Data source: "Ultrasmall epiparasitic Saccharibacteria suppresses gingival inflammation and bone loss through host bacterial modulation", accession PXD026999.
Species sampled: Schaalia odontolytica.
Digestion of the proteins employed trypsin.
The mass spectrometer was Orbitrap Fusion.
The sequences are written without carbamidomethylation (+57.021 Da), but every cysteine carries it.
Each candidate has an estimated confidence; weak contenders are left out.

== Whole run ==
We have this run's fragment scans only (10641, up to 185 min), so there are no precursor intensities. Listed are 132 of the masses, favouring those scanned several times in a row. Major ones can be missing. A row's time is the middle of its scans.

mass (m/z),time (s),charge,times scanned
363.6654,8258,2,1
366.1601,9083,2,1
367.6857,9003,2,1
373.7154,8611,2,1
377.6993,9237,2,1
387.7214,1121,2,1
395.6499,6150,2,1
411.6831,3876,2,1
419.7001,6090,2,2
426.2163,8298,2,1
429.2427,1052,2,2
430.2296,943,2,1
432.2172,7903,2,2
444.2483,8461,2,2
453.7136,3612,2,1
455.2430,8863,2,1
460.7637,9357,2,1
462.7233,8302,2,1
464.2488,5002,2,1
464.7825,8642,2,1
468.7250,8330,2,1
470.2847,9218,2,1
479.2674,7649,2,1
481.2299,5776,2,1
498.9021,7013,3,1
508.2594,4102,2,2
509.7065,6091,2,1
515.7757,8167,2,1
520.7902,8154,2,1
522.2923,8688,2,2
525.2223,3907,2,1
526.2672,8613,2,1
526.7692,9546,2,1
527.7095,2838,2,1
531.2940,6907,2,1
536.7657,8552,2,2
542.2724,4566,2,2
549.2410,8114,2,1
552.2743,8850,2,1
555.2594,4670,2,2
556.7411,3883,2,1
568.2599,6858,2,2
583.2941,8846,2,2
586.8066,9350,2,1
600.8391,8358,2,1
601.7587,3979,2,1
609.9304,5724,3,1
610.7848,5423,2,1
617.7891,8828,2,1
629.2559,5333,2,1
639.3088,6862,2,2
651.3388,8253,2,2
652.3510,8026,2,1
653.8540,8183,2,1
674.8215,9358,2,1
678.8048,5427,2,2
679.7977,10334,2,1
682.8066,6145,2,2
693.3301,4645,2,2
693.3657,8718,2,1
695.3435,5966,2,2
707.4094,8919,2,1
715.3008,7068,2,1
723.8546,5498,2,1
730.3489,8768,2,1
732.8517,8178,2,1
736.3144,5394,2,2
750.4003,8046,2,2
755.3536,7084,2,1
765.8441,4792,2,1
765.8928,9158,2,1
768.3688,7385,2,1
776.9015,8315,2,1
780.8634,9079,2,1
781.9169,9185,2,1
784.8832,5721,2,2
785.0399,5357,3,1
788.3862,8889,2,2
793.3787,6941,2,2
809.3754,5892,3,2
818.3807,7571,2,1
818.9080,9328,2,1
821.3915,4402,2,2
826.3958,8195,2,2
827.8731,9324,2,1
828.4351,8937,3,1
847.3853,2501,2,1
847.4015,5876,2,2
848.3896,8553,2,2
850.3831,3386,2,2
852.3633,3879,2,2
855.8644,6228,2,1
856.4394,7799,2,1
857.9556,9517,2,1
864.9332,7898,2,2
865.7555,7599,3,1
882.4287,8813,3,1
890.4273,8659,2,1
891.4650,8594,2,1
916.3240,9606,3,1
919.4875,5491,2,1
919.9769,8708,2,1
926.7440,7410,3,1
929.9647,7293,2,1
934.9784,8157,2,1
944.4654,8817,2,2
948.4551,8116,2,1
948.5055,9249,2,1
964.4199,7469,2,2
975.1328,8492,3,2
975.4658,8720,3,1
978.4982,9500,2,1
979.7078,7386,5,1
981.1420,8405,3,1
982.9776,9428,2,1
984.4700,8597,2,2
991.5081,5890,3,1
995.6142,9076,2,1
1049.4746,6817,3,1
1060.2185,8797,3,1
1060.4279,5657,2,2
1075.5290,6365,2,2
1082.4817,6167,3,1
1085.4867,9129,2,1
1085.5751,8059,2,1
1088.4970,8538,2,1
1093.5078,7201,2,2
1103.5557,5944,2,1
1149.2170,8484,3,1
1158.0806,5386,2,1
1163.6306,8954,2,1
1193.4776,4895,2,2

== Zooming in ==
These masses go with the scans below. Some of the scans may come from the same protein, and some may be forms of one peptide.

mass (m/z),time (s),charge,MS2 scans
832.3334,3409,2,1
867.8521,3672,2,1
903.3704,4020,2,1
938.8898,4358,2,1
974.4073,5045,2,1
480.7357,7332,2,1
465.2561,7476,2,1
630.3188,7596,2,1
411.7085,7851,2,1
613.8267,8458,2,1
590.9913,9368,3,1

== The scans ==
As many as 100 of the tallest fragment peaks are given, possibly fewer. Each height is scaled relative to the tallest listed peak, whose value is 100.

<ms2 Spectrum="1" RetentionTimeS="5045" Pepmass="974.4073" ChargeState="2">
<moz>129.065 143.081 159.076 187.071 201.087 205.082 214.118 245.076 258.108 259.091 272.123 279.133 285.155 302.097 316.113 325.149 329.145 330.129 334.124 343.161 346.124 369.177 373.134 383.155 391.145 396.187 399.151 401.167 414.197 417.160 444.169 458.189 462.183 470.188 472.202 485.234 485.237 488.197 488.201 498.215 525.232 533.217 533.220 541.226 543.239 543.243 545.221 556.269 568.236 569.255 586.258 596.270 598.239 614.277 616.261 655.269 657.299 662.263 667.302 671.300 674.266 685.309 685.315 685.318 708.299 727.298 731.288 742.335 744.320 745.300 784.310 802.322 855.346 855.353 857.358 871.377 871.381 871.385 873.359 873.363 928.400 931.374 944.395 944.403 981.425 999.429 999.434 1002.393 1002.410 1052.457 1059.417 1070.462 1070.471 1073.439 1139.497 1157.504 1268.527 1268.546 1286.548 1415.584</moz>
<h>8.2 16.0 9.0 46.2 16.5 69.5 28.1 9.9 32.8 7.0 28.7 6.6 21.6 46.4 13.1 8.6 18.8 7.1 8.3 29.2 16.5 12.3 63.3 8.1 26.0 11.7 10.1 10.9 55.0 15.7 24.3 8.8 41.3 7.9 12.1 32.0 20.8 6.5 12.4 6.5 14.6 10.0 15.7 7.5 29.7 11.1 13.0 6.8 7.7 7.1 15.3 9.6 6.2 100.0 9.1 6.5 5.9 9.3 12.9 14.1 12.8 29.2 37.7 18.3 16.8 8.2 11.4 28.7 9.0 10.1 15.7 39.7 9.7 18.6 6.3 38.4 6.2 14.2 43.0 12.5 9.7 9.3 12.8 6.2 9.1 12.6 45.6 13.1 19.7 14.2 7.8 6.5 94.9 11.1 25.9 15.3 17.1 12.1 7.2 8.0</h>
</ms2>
Interpreted peaks: 205.08: y2 +DA, 334.12: y3 +E, 391.15: y4 +G, 462.18: y5 +A, 533.22: y6 +A, 662.26: y7 +E, 143.08: b2 +AA, 214.12: b3 +A, 285.16: b4 +A, 414.20: b5 +E, 485.24: b6 +A, 614.28: b7 +E, 685.32: b8 +A, 742.34: b9 +G, 871.38: b10 +E, 999.43: b11 +Q, 1070.47: b12 +A, 1157.50: b13 +S, 1286.55: b14 +E, 1415.58: b15 +E, 187.07: y2-H2O, 316.11: y3-H2O, 373.13: y4-H2O, 444.17: y5-H2O, 1059.42: y11-H2O, 396.19: b5-H2O, 596.27: b7-H2O, 667.30: b8-H2O, 981.43: b11-H2O, 1052.46: b12-H2O, 1139.50: b13-H2O, 1268.55: b14-H2O, 129.07: internal-AG, 159.08: internal-AS, 201.09: internal-AE, 245.08: internal-ED, 258.11: internal-EQ, 259.09: internal-EE, 272.12: internal-AAE, 302.10: internal-GED, 329.15: internal-EQA, 330.13: internal-EAE, 343.16: internal-AAAE, 346.12: internal-SEE, 401.17: internal-AEAE, 417.16: internal-ASEE
Rank 1: AAAAEAEAGEQASEEAAGEDA (0.99)
Source protein: Small ribosomal subunit protein bS16 (rpsP, A0A0V8RT12)

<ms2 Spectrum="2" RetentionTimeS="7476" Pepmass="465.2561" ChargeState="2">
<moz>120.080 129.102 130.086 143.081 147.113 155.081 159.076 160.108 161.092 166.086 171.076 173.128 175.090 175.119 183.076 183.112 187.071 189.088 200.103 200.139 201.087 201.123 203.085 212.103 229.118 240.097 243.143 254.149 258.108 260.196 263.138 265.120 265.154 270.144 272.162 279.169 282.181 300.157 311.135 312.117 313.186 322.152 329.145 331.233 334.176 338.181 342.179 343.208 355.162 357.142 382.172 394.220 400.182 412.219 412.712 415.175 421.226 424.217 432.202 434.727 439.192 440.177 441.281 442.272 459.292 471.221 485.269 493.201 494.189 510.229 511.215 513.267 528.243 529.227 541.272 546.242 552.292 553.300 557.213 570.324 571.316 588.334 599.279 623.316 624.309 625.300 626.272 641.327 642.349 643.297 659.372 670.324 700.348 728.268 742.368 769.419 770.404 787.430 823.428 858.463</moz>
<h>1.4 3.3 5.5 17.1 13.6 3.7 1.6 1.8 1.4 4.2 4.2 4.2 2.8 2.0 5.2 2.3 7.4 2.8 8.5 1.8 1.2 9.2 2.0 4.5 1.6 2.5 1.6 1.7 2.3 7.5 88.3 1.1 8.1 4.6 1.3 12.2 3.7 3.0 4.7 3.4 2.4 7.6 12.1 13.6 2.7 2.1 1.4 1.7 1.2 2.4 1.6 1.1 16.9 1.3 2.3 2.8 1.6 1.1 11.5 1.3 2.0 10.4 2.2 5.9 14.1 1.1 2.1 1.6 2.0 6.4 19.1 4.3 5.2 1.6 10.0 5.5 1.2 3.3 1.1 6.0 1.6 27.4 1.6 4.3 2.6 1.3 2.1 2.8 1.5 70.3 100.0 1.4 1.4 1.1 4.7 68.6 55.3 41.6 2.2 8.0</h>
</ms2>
Interpreted peaks: 147.11: y1 +K, 260.20: y2 +I, 331.23: y3 +A, 459.29: y4 +Q, 588.33: y5 +E, 659.37: y6 +A, 787.43: y7 +Q, 394.22: y7++, 858.46: y8 +A, 143.08: b2 +AA, 342.18: b4 +QA, 471.22: b5 +E, 599.28: b6 +Q, 129.10: y1-H2O, 130.09: y1-NH3, 441.28: y4-H2O, 570.32: y5-H2O, 642.35: y6-NH3, 769.42: y7-H2O, 770.40: y7-NH3, 421.23: y8-NH3++, 243.14: a3, 183.08: internal-AE-H2O, 200.10: internal-AQ, 201.09: internal-AE, 240.10: internal-EQ-H2O, 258.11: internal-EQ, 311.14: internal-QAE-H2O, 313.19: internal-QAI, 329.15: internal-QAE, 400.18: internal-AQAE
Rank 1: AAQAEQAIK (0.99)
Source protein: Small ribosomal subunit protein bS16 (rpsP, A0A0V8RT12)

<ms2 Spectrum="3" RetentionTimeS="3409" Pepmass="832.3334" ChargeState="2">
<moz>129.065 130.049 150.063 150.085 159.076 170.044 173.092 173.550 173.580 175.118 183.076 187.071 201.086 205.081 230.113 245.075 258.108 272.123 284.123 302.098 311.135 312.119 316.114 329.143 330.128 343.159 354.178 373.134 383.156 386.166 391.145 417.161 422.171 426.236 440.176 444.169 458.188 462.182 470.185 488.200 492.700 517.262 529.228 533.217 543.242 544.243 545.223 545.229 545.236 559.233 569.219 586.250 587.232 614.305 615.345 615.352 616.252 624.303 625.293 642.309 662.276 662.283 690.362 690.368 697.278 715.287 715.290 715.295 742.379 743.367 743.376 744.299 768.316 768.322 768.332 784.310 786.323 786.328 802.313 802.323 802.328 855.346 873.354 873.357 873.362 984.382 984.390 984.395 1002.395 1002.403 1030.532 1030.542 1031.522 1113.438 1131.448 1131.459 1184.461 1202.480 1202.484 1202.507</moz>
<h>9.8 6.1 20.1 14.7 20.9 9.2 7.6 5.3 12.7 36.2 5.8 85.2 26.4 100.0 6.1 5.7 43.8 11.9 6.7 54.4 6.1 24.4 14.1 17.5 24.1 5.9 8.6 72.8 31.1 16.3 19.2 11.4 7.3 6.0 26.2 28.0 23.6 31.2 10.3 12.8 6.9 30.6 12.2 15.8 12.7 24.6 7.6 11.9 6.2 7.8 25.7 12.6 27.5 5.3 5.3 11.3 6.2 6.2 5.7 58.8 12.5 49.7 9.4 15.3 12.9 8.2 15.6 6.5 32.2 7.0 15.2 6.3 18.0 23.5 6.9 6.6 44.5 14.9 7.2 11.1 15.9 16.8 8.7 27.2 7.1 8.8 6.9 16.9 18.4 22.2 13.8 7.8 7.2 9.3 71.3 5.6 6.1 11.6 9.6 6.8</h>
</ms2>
Against scan 1, this peptide measures about 284.15 Da lighter. Recurring here: scan 1's y2, y4, y5 and y6. Shifted by that mass: that scan's b6 to 201.09 (b2 here), b7 to 330.13 (b3 here), b9 to 458.19 (b5 here), b10 to 587.23 (b6 here), b11 to 715.29 (b7 here).
Interpreted peaks: 205.08: y2 +DA, 391.15: y4 +GE, 462.18: y5 +A, 533.22: y6 +A, 201.09: b2 +EA, 330.13: b3 +E, 458.19: b5 +AG, 587.23: b6 +E, 715.29: b7 +Q, 786.33: b8 +A, 873.36: b9 +S, 1002.40: b10 +E, 1131.45: b11 +E, 1202.48: b12 +A, 187.07: y2-H2O, 316.11: y3-H2O, 373.13: y4-H2O, 444.17: y5-H2O, 183.08: b2-H2O, 312.12: b3-H2O, 383.16: b4-H2O, 440.18: b5-H2O, 569.22: b6-H2O, 697.28: b7-H2O, 768.32: b8-H2O, 855.35: b9-H2O, 984.39: b10-H2O, 1113.44: b11-H2O, 1184.46: b12-H2O, 173.09: a2, 559.23: a6, 129.07: internal-AG, 159.08: internal-AS, 230.11: internal-EQ-CO, 245.08: internal-ED, 258.11: internal-EQ, 272.12: internal-AEA, 302.10: internal-GED, 311.14: internal-EQA-H2O, 329.14: internal-EQA, 386.17: internal-AGEQ, 417.16: internal-ASEE
Rank 1: EAEAGEQASEEAAGEDA (0.99)
Source protein: Small ribosomal subunit protein bS16 (rpsP, A0A0V8RT12)

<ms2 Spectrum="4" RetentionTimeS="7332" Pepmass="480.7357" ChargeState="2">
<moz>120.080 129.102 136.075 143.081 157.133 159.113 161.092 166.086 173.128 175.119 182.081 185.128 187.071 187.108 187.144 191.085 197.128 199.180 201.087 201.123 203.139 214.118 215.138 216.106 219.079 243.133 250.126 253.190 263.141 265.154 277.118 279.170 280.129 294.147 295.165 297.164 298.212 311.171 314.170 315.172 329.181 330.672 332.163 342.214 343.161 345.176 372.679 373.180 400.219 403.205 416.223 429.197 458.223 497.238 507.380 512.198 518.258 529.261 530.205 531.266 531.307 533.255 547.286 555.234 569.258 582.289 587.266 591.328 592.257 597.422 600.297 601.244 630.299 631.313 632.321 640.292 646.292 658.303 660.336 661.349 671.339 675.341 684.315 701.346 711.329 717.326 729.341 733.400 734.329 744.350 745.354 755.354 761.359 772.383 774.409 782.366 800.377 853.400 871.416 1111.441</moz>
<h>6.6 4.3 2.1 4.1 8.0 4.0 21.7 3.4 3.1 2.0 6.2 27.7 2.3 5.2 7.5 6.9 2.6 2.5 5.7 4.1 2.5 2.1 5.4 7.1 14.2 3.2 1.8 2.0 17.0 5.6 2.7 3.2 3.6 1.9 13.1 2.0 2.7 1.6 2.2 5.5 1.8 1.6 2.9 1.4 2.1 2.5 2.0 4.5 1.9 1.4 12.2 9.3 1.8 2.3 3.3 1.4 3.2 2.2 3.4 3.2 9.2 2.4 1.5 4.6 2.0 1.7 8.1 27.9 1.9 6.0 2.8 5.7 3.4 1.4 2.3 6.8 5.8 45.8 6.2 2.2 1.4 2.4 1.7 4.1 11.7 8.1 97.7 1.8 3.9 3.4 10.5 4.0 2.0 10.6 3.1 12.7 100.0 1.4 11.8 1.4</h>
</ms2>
Interpreted peaks: 161.09: y2 +AA, 329.18: b3 +KAE, 458.22: b4 +E, 587.27: b5 +E, 658.30: b6 +A, 729.34: b7 +A, 800.38: b8 +A, 871.42: b9 +A, 143.08: y2-H2O, 214.12: y3-H2O, 311.17: b3-H2O, 569.26: b5-H2O, 640.29: b6-H2O, 711.33: b7-H2O, 782.37: b8-H2O, 853.40: b9-H2O, 701.35: a7, 772.38: a8, 201.09: internal-AE, 343.16: internal-EAAA
Rank 1: KAEEEAAAAA (0.99)
Source protein: Small ribosomal subunit protein bS16 (rpsP, A0A0V8RT12)

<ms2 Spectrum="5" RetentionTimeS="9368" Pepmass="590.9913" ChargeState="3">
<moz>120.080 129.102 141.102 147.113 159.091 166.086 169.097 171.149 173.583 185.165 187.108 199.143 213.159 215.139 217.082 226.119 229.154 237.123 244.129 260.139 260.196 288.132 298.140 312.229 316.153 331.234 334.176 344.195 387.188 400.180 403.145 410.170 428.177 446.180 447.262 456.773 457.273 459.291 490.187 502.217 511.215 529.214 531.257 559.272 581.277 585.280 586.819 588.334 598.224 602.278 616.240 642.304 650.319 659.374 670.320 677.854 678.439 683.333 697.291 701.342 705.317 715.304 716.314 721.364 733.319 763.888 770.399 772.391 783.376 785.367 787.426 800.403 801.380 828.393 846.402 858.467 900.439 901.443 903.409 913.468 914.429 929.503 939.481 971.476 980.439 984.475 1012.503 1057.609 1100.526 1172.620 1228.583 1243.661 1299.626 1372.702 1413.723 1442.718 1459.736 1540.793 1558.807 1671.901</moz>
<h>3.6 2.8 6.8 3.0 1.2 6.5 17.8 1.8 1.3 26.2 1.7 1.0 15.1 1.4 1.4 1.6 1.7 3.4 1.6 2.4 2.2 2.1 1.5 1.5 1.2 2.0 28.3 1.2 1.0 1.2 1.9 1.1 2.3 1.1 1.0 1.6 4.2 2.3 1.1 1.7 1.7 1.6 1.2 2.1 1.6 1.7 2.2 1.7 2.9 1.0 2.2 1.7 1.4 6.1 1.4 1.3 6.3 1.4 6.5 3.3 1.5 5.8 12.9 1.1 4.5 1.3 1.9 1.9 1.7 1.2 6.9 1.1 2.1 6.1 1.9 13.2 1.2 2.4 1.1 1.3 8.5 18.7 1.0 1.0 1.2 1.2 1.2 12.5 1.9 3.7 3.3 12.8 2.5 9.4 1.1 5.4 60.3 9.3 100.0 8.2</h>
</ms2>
Compared with scan 2, this peptide measures about 841.45 Da heavier. Shared peaks include scan 2's y1, y2, y3, y4, y5, y6, y7 and y8.
Interpreted peaks: 147.11: y1 +K, 260.20: y2 +I, 331.23: y3 +A, 459.29: y4 +Q, 588.33: y5 +E, 659.37: y6 +A, 787.43: y7 +Q, 858.47: y8 +A, 929.50: y9 +A, 1057.61: y10 +K, 1172.62: y11 +D, 586.82: y11++, 1243.66: y12 +A, 1372.70: y13 +E, 1459.74: y14 +S, 1558.81: y15 +V, 1671.90: y16 +I, 213.16: b2 +VI, 312.23: b3 +V, 129.10: y1-H2O, 770.40: y7-NH3, 677.85: y13-H2O++, 1442.72: y14-NH3, 721.36: y14-H2O++, 1540.79: y15-H2O, 185.17: a2, 169.10: internal-VS-H2O, 187.11: internal-VS, 217.08: internal-SE, 244.13: internal-DK, 387.19: internal-VSEA, 400.18: internal-AQAE, 403.15: internal-SEAD
Rank 1: VIVSEADKAAQAEQAIK (0.99)
Source protein: Small ribosomal subunit protein bS16 (rpsP, A0A0V8RT12)

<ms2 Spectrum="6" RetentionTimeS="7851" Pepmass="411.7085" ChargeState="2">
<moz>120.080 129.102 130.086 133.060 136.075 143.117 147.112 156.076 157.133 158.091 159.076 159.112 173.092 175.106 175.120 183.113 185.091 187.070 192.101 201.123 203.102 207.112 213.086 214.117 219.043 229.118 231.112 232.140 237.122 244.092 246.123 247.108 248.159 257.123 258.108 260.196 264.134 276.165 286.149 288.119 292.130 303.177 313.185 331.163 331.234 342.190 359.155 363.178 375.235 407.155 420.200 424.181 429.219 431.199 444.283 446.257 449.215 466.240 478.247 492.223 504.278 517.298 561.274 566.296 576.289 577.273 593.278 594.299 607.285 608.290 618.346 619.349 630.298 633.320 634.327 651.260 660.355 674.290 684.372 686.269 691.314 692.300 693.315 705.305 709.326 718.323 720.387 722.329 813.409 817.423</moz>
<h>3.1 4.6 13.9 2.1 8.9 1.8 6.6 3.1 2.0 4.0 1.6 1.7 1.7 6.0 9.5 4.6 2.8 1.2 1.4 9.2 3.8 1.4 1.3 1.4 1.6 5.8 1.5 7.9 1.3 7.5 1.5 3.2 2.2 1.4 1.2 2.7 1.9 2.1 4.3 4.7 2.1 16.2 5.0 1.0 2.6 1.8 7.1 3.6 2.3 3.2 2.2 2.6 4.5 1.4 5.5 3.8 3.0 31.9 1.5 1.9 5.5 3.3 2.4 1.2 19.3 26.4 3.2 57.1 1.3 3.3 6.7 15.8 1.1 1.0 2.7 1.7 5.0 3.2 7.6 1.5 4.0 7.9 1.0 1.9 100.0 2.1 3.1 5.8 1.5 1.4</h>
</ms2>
Interpreted peaks: 175.12: y1 +R, 232.14: y2 +G, 303.18: y3 +A, 466.24: y4 +Y, 594.30: y5 +Q, 709.33: y6 +D, 229.12: b2 +ID, 158.09: y1-NH3, 286.15: y3-NH3, 449.22: y4-NH3, 577.27: y5-NH3, 691.31: y6-H2O, 692.30: y6-NH3, 201.12: a2, 244.09: internal-DQ, 264.13: internal-QY-CO, 292.13: internal-QY, 407.16: internal-DQY, 136.08: imm Y
Rank 1: IDQYAGR (0.99)
Source protein: Glutamine amidotransferase (APY09_05715, A0A0V8RT96)

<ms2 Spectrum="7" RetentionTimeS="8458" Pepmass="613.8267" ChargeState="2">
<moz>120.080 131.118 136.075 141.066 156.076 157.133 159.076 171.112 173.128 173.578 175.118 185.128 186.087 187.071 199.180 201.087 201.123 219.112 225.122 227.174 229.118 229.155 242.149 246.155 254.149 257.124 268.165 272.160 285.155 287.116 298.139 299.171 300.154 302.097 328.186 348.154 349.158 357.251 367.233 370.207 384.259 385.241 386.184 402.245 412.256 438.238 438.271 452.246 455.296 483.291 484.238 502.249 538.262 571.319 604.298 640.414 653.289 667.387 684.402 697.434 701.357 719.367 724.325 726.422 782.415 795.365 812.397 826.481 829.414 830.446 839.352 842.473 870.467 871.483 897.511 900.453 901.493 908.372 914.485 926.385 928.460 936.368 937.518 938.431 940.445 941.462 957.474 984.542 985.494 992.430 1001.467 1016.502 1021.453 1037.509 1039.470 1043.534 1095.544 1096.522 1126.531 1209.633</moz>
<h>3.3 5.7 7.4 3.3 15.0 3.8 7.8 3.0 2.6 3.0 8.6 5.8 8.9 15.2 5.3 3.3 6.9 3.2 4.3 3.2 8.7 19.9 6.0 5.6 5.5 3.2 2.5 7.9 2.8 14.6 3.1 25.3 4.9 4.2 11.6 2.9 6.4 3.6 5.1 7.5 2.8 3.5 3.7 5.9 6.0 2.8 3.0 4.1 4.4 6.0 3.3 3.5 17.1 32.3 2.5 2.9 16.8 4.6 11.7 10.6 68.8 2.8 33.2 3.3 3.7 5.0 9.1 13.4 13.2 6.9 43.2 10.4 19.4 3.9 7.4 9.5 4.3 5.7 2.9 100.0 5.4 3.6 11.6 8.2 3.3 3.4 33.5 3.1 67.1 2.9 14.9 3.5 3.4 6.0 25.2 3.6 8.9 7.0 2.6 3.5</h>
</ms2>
Interpreted peaks: 175.12: y1 +R, 402.25: y3 +QV, 604.30: y5 +SD, 701.36: y6 +P, 829.41: y7 +Q, 900.45: y8 +A, 957.47: y9 +G, 171.11: b2 +LG, 940.45: y9-NH3, 1095.54: y11-H2O
Rank 1: LGVGAQPSDQVR (0.99)
Source protein: Small ribosomal subunit protein bS16 (rpsP, A0A0V8RT12)

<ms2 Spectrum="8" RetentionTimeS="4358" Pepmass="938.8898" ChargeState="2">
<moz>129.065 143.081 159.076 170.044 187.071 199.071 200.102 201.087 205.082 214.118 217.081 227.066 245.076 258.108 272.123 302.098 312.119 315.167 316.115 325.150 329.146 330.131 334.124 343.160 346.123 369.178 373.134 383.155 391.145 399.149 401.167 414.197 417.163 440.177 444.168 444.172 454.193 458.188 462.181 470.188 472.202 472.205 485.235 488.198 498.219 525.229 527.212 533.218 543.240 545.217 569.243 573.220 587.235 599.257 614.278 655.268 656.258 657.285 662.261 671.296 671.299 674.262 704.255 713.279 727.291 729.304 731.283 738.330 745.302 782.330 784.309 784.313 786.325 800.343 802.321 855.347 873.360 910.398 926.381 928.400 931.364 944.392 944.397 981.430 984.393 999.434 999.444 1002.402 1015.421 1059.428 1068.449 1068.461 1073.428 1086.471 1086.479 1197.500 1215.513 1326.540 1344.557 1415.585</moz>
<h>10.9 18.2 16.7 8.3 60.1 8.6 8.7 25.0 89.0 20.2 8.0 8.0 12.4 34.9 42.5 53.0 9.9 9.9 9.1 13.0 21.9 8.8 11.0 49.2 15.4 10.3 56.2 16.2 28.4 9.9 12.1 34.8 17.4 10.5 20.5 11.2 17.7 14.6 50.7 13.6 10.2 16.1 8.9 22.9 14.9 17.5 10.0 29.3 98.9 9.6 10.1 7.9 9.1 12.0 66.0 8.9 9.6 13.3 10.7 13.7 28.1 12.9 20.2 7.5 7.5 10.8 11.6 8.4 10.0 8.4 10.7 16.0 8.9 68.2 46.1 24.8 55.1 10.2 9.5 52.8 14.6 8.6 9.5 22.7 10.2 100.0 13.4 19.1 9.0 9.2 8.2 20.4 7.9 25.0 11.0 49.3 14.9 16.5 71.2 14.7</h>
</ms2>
Relative to scan 1, the neutral mass is about 71.03 Da lighter. The peaks in common include scan 1's b2, b3, y2, y3, y4, y5, y6 and y7. Moved by the same mass: scan 1's b5 to 343.16 (b4 here), b6 to 414.20 (b5 here), b7 to 543.24 (b6 here), b8 to 614.28 (b7 here), b9 to 671.30 (b8 here).
Interpreted peaks: 205.08: y2 +DA, 334.12: y3 +E, 391.15: y4 +G, 462.18: y5 +A, 533.22: y6 +A, 662.26: y7 +E, 143.08: b2 +AA, 214.12: b3 +A, 343.16: b4 +E, 414.20: b5 +A, 543.24: b6 +E, 614.28: b7 +A, 671.30: b8 +G, 800.34: b9 +E, 928.40: b10 +Q, 999.43: b11 +A, 1086.47: b12 +S, 1215.51: b13 +E, 1344.56: b14 +E, 1415.59: b15 +A, 187.07: y2-H2O, 316.12: y3-H2O, 373.13: y4-H2O, 444.17: y5-H2O, 931.36: y10-H2O, 1059.43: y11-H2O, 325.15: b4-H2O, 525.23: b6-H2O, 782.33: b9-H2O, 981.43: b11-H2O, 1068.46: b12-H2O, 1197.50: b13-H2O, 1326.54: b14-H2O, 315.17: a4, 129.07: internal-AG, 159.08: internal-AS, 199.07: internal-SE-H2O, 200.10: internal-QA, 201.09: internal-AE, 217.08: internal-SE, 227.07: internal-ED-H2O, 245.08: internal-ED, 258.11: internal-EQ, 272.12: internal-AAE, 302.10: internal-GED, 312.12: internal-EAE-H2O, 329.15: internal-EQA, 330.13: internal-EAE, 346.12: internal-SEE, 401.17: internal-AEAE, 417.16: internal-ASEE
Rank 1: AAAEAEAGEQASEEAAGEDA (0.99)
Source protein: Small ribosomal subunit protein bS16 (rpsP, A0A0V8RT12)

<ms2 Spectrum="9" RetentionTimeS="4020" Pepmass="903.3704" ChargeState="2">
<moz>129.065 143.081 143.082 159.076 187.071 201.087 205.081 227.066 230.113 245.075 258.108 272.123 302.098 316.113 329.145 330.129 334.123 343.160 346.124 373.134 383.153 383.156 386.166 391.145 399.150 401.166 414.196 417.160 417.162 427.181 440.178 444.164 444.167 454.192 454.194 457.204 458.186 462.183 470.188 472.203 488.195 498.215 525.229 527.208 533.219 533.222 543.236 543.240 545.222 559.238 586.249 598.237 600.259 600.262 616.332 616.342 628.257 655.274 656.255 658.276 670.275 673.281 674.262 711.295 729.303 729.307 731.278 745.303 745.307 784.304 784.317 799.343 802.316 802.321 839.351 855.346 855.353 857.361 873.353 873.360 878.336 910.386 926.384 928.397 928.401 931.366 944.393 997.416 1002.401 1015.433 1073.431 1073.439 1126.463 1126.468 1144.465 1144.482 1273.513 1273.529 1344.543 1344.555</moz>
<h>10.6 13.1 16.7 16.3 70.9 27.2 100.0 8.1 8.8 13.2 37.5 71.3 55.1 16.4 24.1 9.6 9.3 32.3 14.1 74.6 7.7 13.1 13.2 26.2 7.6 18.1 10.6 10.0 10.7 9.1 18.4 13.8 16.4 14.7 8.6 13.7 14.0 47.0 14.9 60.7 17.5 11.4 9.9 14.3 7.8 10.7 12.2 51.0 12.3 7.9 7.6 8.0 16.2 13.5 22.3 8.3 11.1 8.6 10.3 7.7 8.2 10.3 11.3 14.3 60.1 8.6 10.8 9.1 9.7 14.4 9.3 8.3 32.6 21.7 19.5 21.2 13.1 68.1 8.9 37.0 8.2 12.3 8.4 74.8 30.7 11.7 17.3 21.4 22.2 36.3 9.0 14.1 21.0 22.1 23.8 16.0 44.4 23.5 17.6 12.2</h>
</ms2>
Against scan 8, this peptide measures about 71.04 Da lighter. The peaks in common include that scan's b2, y2, y3, y4, y5 and y6. Shifted by that mass: that scan's b4 to 272.12 (b3 here), b5 to 343.16 (b4 here), b6 to 472.20 (b5 here), b7 to 543.24 (b6 here), b8 to 600.26 (b7 here).
Interpreted peaks: 205.08: y2 +DA, 334.12: y3 +E, 391.15: y4 +G, 462.18: y5 +A, 533.22: y6 +A, 878.34: y9 +SEE, 143.08: b2 +AA, 272.12: b3 +E, 343.16: b4 +A, 472.20: b5 +E, 543.24: b6 +A, 600.26: b7 +G, 729.31: b8 +E, 857.36: b9 +Q, 928.40: b10 +A, 1015.43: b11 +S, 1144.48: b12 +E, 1273.51: b13 +E, 1344.56: b14 +A, 187.07: y2-H2O, 316.11: y3-H2O, 373.13: y4-H2O, 444.17: y5-H2O, 931.37: y10-H2O, 454.19: b5-H2O, 525.23: b6-H2O, 711.30: b8-H2O, 839.35: b9-H2O, 910.39: b10-H2O, 997.42: b11-H2O, 1126.46: b12-H2O, 129.07: internal-AG, 143.08: internal-AA, 159.08: internal-AS, 201.09: internal-AE, 227.07: internal-ED-H2O, 230.11: internal-EQ-CO, 245.08: internal-ED, 258.11: internal-EQ, 302.10: internal-GED, 329.15: internal-EQA, 330.13: internal-EAE, 346.12: internal-SEE, 386.17: internal-AGEQ, 401.17: internal-AEAE, 417.16: internal-ASEE
Rank 1: AAEAEAGEQASEEAAGEDA (0.99)
Source protein: Small ribosomal subunit protein bS16 (rpsP, A0A0V8RT12)

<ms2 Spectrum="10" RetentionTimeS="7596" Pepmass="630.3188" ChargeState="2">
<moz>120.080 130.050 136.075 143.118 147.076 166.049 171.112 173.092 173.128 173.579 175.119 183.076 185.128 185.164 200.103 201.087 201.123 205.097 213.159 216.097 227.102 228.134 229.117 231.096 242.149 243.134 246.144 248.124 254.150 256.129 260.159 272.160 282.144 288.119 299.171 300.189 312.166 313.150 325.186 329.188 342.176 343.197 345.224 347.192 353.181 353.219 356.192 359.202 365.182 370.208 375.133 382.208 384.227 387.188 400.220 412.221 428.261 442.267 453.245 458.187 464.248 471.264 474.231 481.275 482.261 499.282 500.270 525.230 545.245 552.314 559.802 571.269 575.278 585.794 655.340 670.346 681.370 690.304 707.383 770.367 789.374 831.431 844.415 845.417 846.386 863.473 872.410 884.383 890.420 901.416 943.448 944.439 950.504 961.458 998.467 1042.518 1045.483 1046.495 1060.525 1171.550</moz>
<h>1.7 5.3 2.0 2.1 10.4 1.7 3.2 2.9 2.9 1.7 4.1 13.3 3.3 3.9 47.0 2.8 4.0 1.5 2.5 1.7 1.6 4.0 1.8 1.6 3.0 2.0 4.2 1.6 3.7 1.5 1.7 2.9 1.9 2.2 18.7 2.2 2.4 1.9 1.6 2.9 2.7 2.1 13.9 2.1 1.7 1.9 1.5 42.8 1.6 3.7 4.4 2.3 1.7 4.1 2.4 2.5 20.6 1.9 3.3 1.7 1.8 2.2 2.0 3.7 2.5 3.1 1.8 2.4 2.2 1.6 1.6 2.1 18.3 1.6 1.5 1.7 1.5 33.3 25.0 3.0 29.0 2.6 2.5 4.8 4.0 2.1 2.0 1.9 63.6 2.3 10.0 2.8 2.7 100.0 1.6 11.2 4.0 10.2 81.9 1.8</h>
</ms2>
Interpreted peaks: 175.12: y1 +R, 359.20: y3 +PS, 474.23: y4 +D, 575.28: y5 +T, 690.30: y6 +D, 789.37: y7 +V, 890.42: y8 +T, 961.46: y9 +A, 1060.53: y10 +V, 200.10: b2 +AQ, 299.17: b3 +V, 370.21: b4 +A, 901.42: b9, 342.18: y3-NH3, 872.41: y8-H2O, 943.45: y9-H2O, 944.44: y9-NH3, 1042.52: y10-H2O, 1171.55: y11-NH3, 585.79: y11-H2O++, 183.08: b2-NH3, 282.14: b3-NH3, 353.18: b4-NH3, 453.25: b5-H2O, 552.31: b6-H2O, 143.12: internal-VA-CO, 171.11: internal-VA, 173.09: internal-AT, 173.13: internal-TV-CO, 201.12: internal-TV, 228.13: internal-QV, 254.15: internal-VAT-H2O, 272.16: internal-VAT, 387.19: internal-ATVD, 400.22: internal-QVAT
Rank 1: AQVATVDTDPSR (0.90)
Source protein: Glutamine amidotransferase (APY09_05715, A0A0V8RT96)

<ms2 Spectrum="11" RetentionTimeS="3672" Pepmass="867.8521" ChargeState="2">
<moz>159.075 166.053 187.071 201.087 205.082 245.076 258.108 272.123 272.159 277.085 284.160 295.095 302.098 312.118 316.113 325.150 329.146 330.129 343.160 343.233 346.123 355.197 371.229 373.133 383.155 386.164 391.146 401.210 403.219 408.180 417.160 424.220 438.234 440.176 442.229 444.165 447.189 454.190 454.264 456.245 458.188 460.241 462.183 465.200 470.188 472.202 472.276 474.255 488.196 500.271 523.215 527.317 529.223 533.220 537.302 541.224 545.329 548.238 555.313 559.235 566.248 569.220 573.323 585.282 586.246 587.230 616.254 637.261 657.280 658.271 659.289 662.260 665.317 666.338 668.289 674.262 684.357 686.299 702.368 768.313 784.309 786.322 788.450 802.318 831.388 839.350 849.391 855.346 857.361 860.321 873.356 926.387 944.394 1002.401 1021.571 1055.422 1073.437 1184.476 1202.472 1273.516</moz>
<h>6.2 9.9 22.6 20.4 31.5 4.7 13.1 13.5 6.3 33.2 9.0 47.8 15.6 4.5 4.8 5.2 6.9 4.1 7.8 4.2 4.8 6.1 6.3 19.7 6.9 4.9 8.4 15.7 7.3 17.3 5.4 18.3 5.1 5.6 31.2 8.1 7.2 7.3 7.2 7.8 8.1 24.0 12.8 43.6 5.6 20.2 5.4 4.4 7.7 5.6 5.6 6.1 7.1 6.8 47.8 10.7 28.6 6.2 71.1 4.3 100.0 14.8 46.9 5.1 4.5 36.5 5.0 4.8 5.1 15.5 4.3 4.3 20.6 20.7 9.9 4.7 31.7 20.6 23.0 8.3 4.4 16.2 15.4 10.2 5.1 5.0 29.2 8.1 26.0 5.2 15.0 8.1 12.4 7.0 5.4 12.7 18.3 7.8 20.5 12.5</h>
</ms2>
Relative to scan 9, this peptide measures about 71.04 Da lighter. The peaks in common include scan 9's y2, y4, y5 and y6. Shifted by that mass: that scan's b3 to 201.09 (b2 here), b4 to 272.12 (b3 here), b6 to 472.20 (b5 here), b7 to 529.22 (b6 here), b8 to 658.27 (b7 here).
Interpreted peaks: 205.08: y2 +DA, 391.15: y4 +GE, 462.18: y5 +A, 533.22: y6 +A, 662.26: y7 +E, 201.09: b2 +AE, 272.12: b3 +A, 472.20: b5 +EA, 529.22: b6 +G, 658.27: b7 +E, 786.32: b8 +Q, 857.36: b9 +A, 944.39: b10 +S, 1073.44: b11 +E, 1202.47: b12 +E, 1273.52: b13 +A, 187.07: y2-H2O, 316.11: y3-H2O, 373.13: y4-H2O, 444.17: y5-H2O, 860.32: y9-H2O, 383.16: b4-H2O, 454.19: b5-H2O, 768.31: b8-H2O, 839.35: b9-H2O, 926.39: b10-H2O, 1055.42: b11-H2O, 1184.48: b12-H2O, 258.11: internal-EAG, 302.10: internal-GED, 312.12: internal-EAE-H2O, 329.15: internal-EQA, 330.13: internal-EAE, 346.12: internal-SEE, 386.16: internal-AGEQ, 417.16: internal-ASEE
Rank 1: AEAEAGEQASEEAAGEDA (0.99)
Source protein: Small ribosomal subunit protein bS16 (rpsP, A0A0V8RT12)

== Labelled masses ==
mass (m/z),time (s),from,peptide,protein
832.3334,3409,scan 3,EAEAGEQASEEAAGEDA,rpsP
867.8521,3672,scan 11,AEAEAGEQASEEAAGEDA,rpsP
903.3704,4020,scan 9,AAEAEAGEQASEEAAGEDA,rpsP
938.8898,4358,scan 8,AAAEAEAGEQASEEAAGEDA,rpsP
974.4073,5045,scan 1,AAAAEAEAGEQASEEAAGEDA,rpsP
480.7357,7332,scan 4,KAEEEAAAAA,rpsP
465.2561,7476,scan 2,AAQAEQAIK,rpsP
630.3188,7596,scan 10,AQVATVDTDPSR,Glutamine amidotransferase (A0A0V8RT96)
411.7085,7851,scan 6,IDQYAGR,Glutamine amidotransferase (A0A0V8RT96)
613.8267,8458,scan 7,LGVGAQPSDQVR,rpsP
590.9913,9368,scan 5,VIVSEADKAAQAEQAIK,rpsP

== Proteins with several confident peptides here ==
- Scans 1, 2, 3, 4, 5, 7, 8, 9 and 11: 9 peptides of Small ribosomal subunit protein bS16 (rpsP, A0A0V8RT12). These scans cover residues 60-71, 93-109 and 126-155 of its 155 residues.
- Scans 6 and 10: 2 peptides of Glutamine amidotransferase (APY09_05715, A0A0V8RT96). These scans cover residues 201-207 and 219-230 of its 242 residues.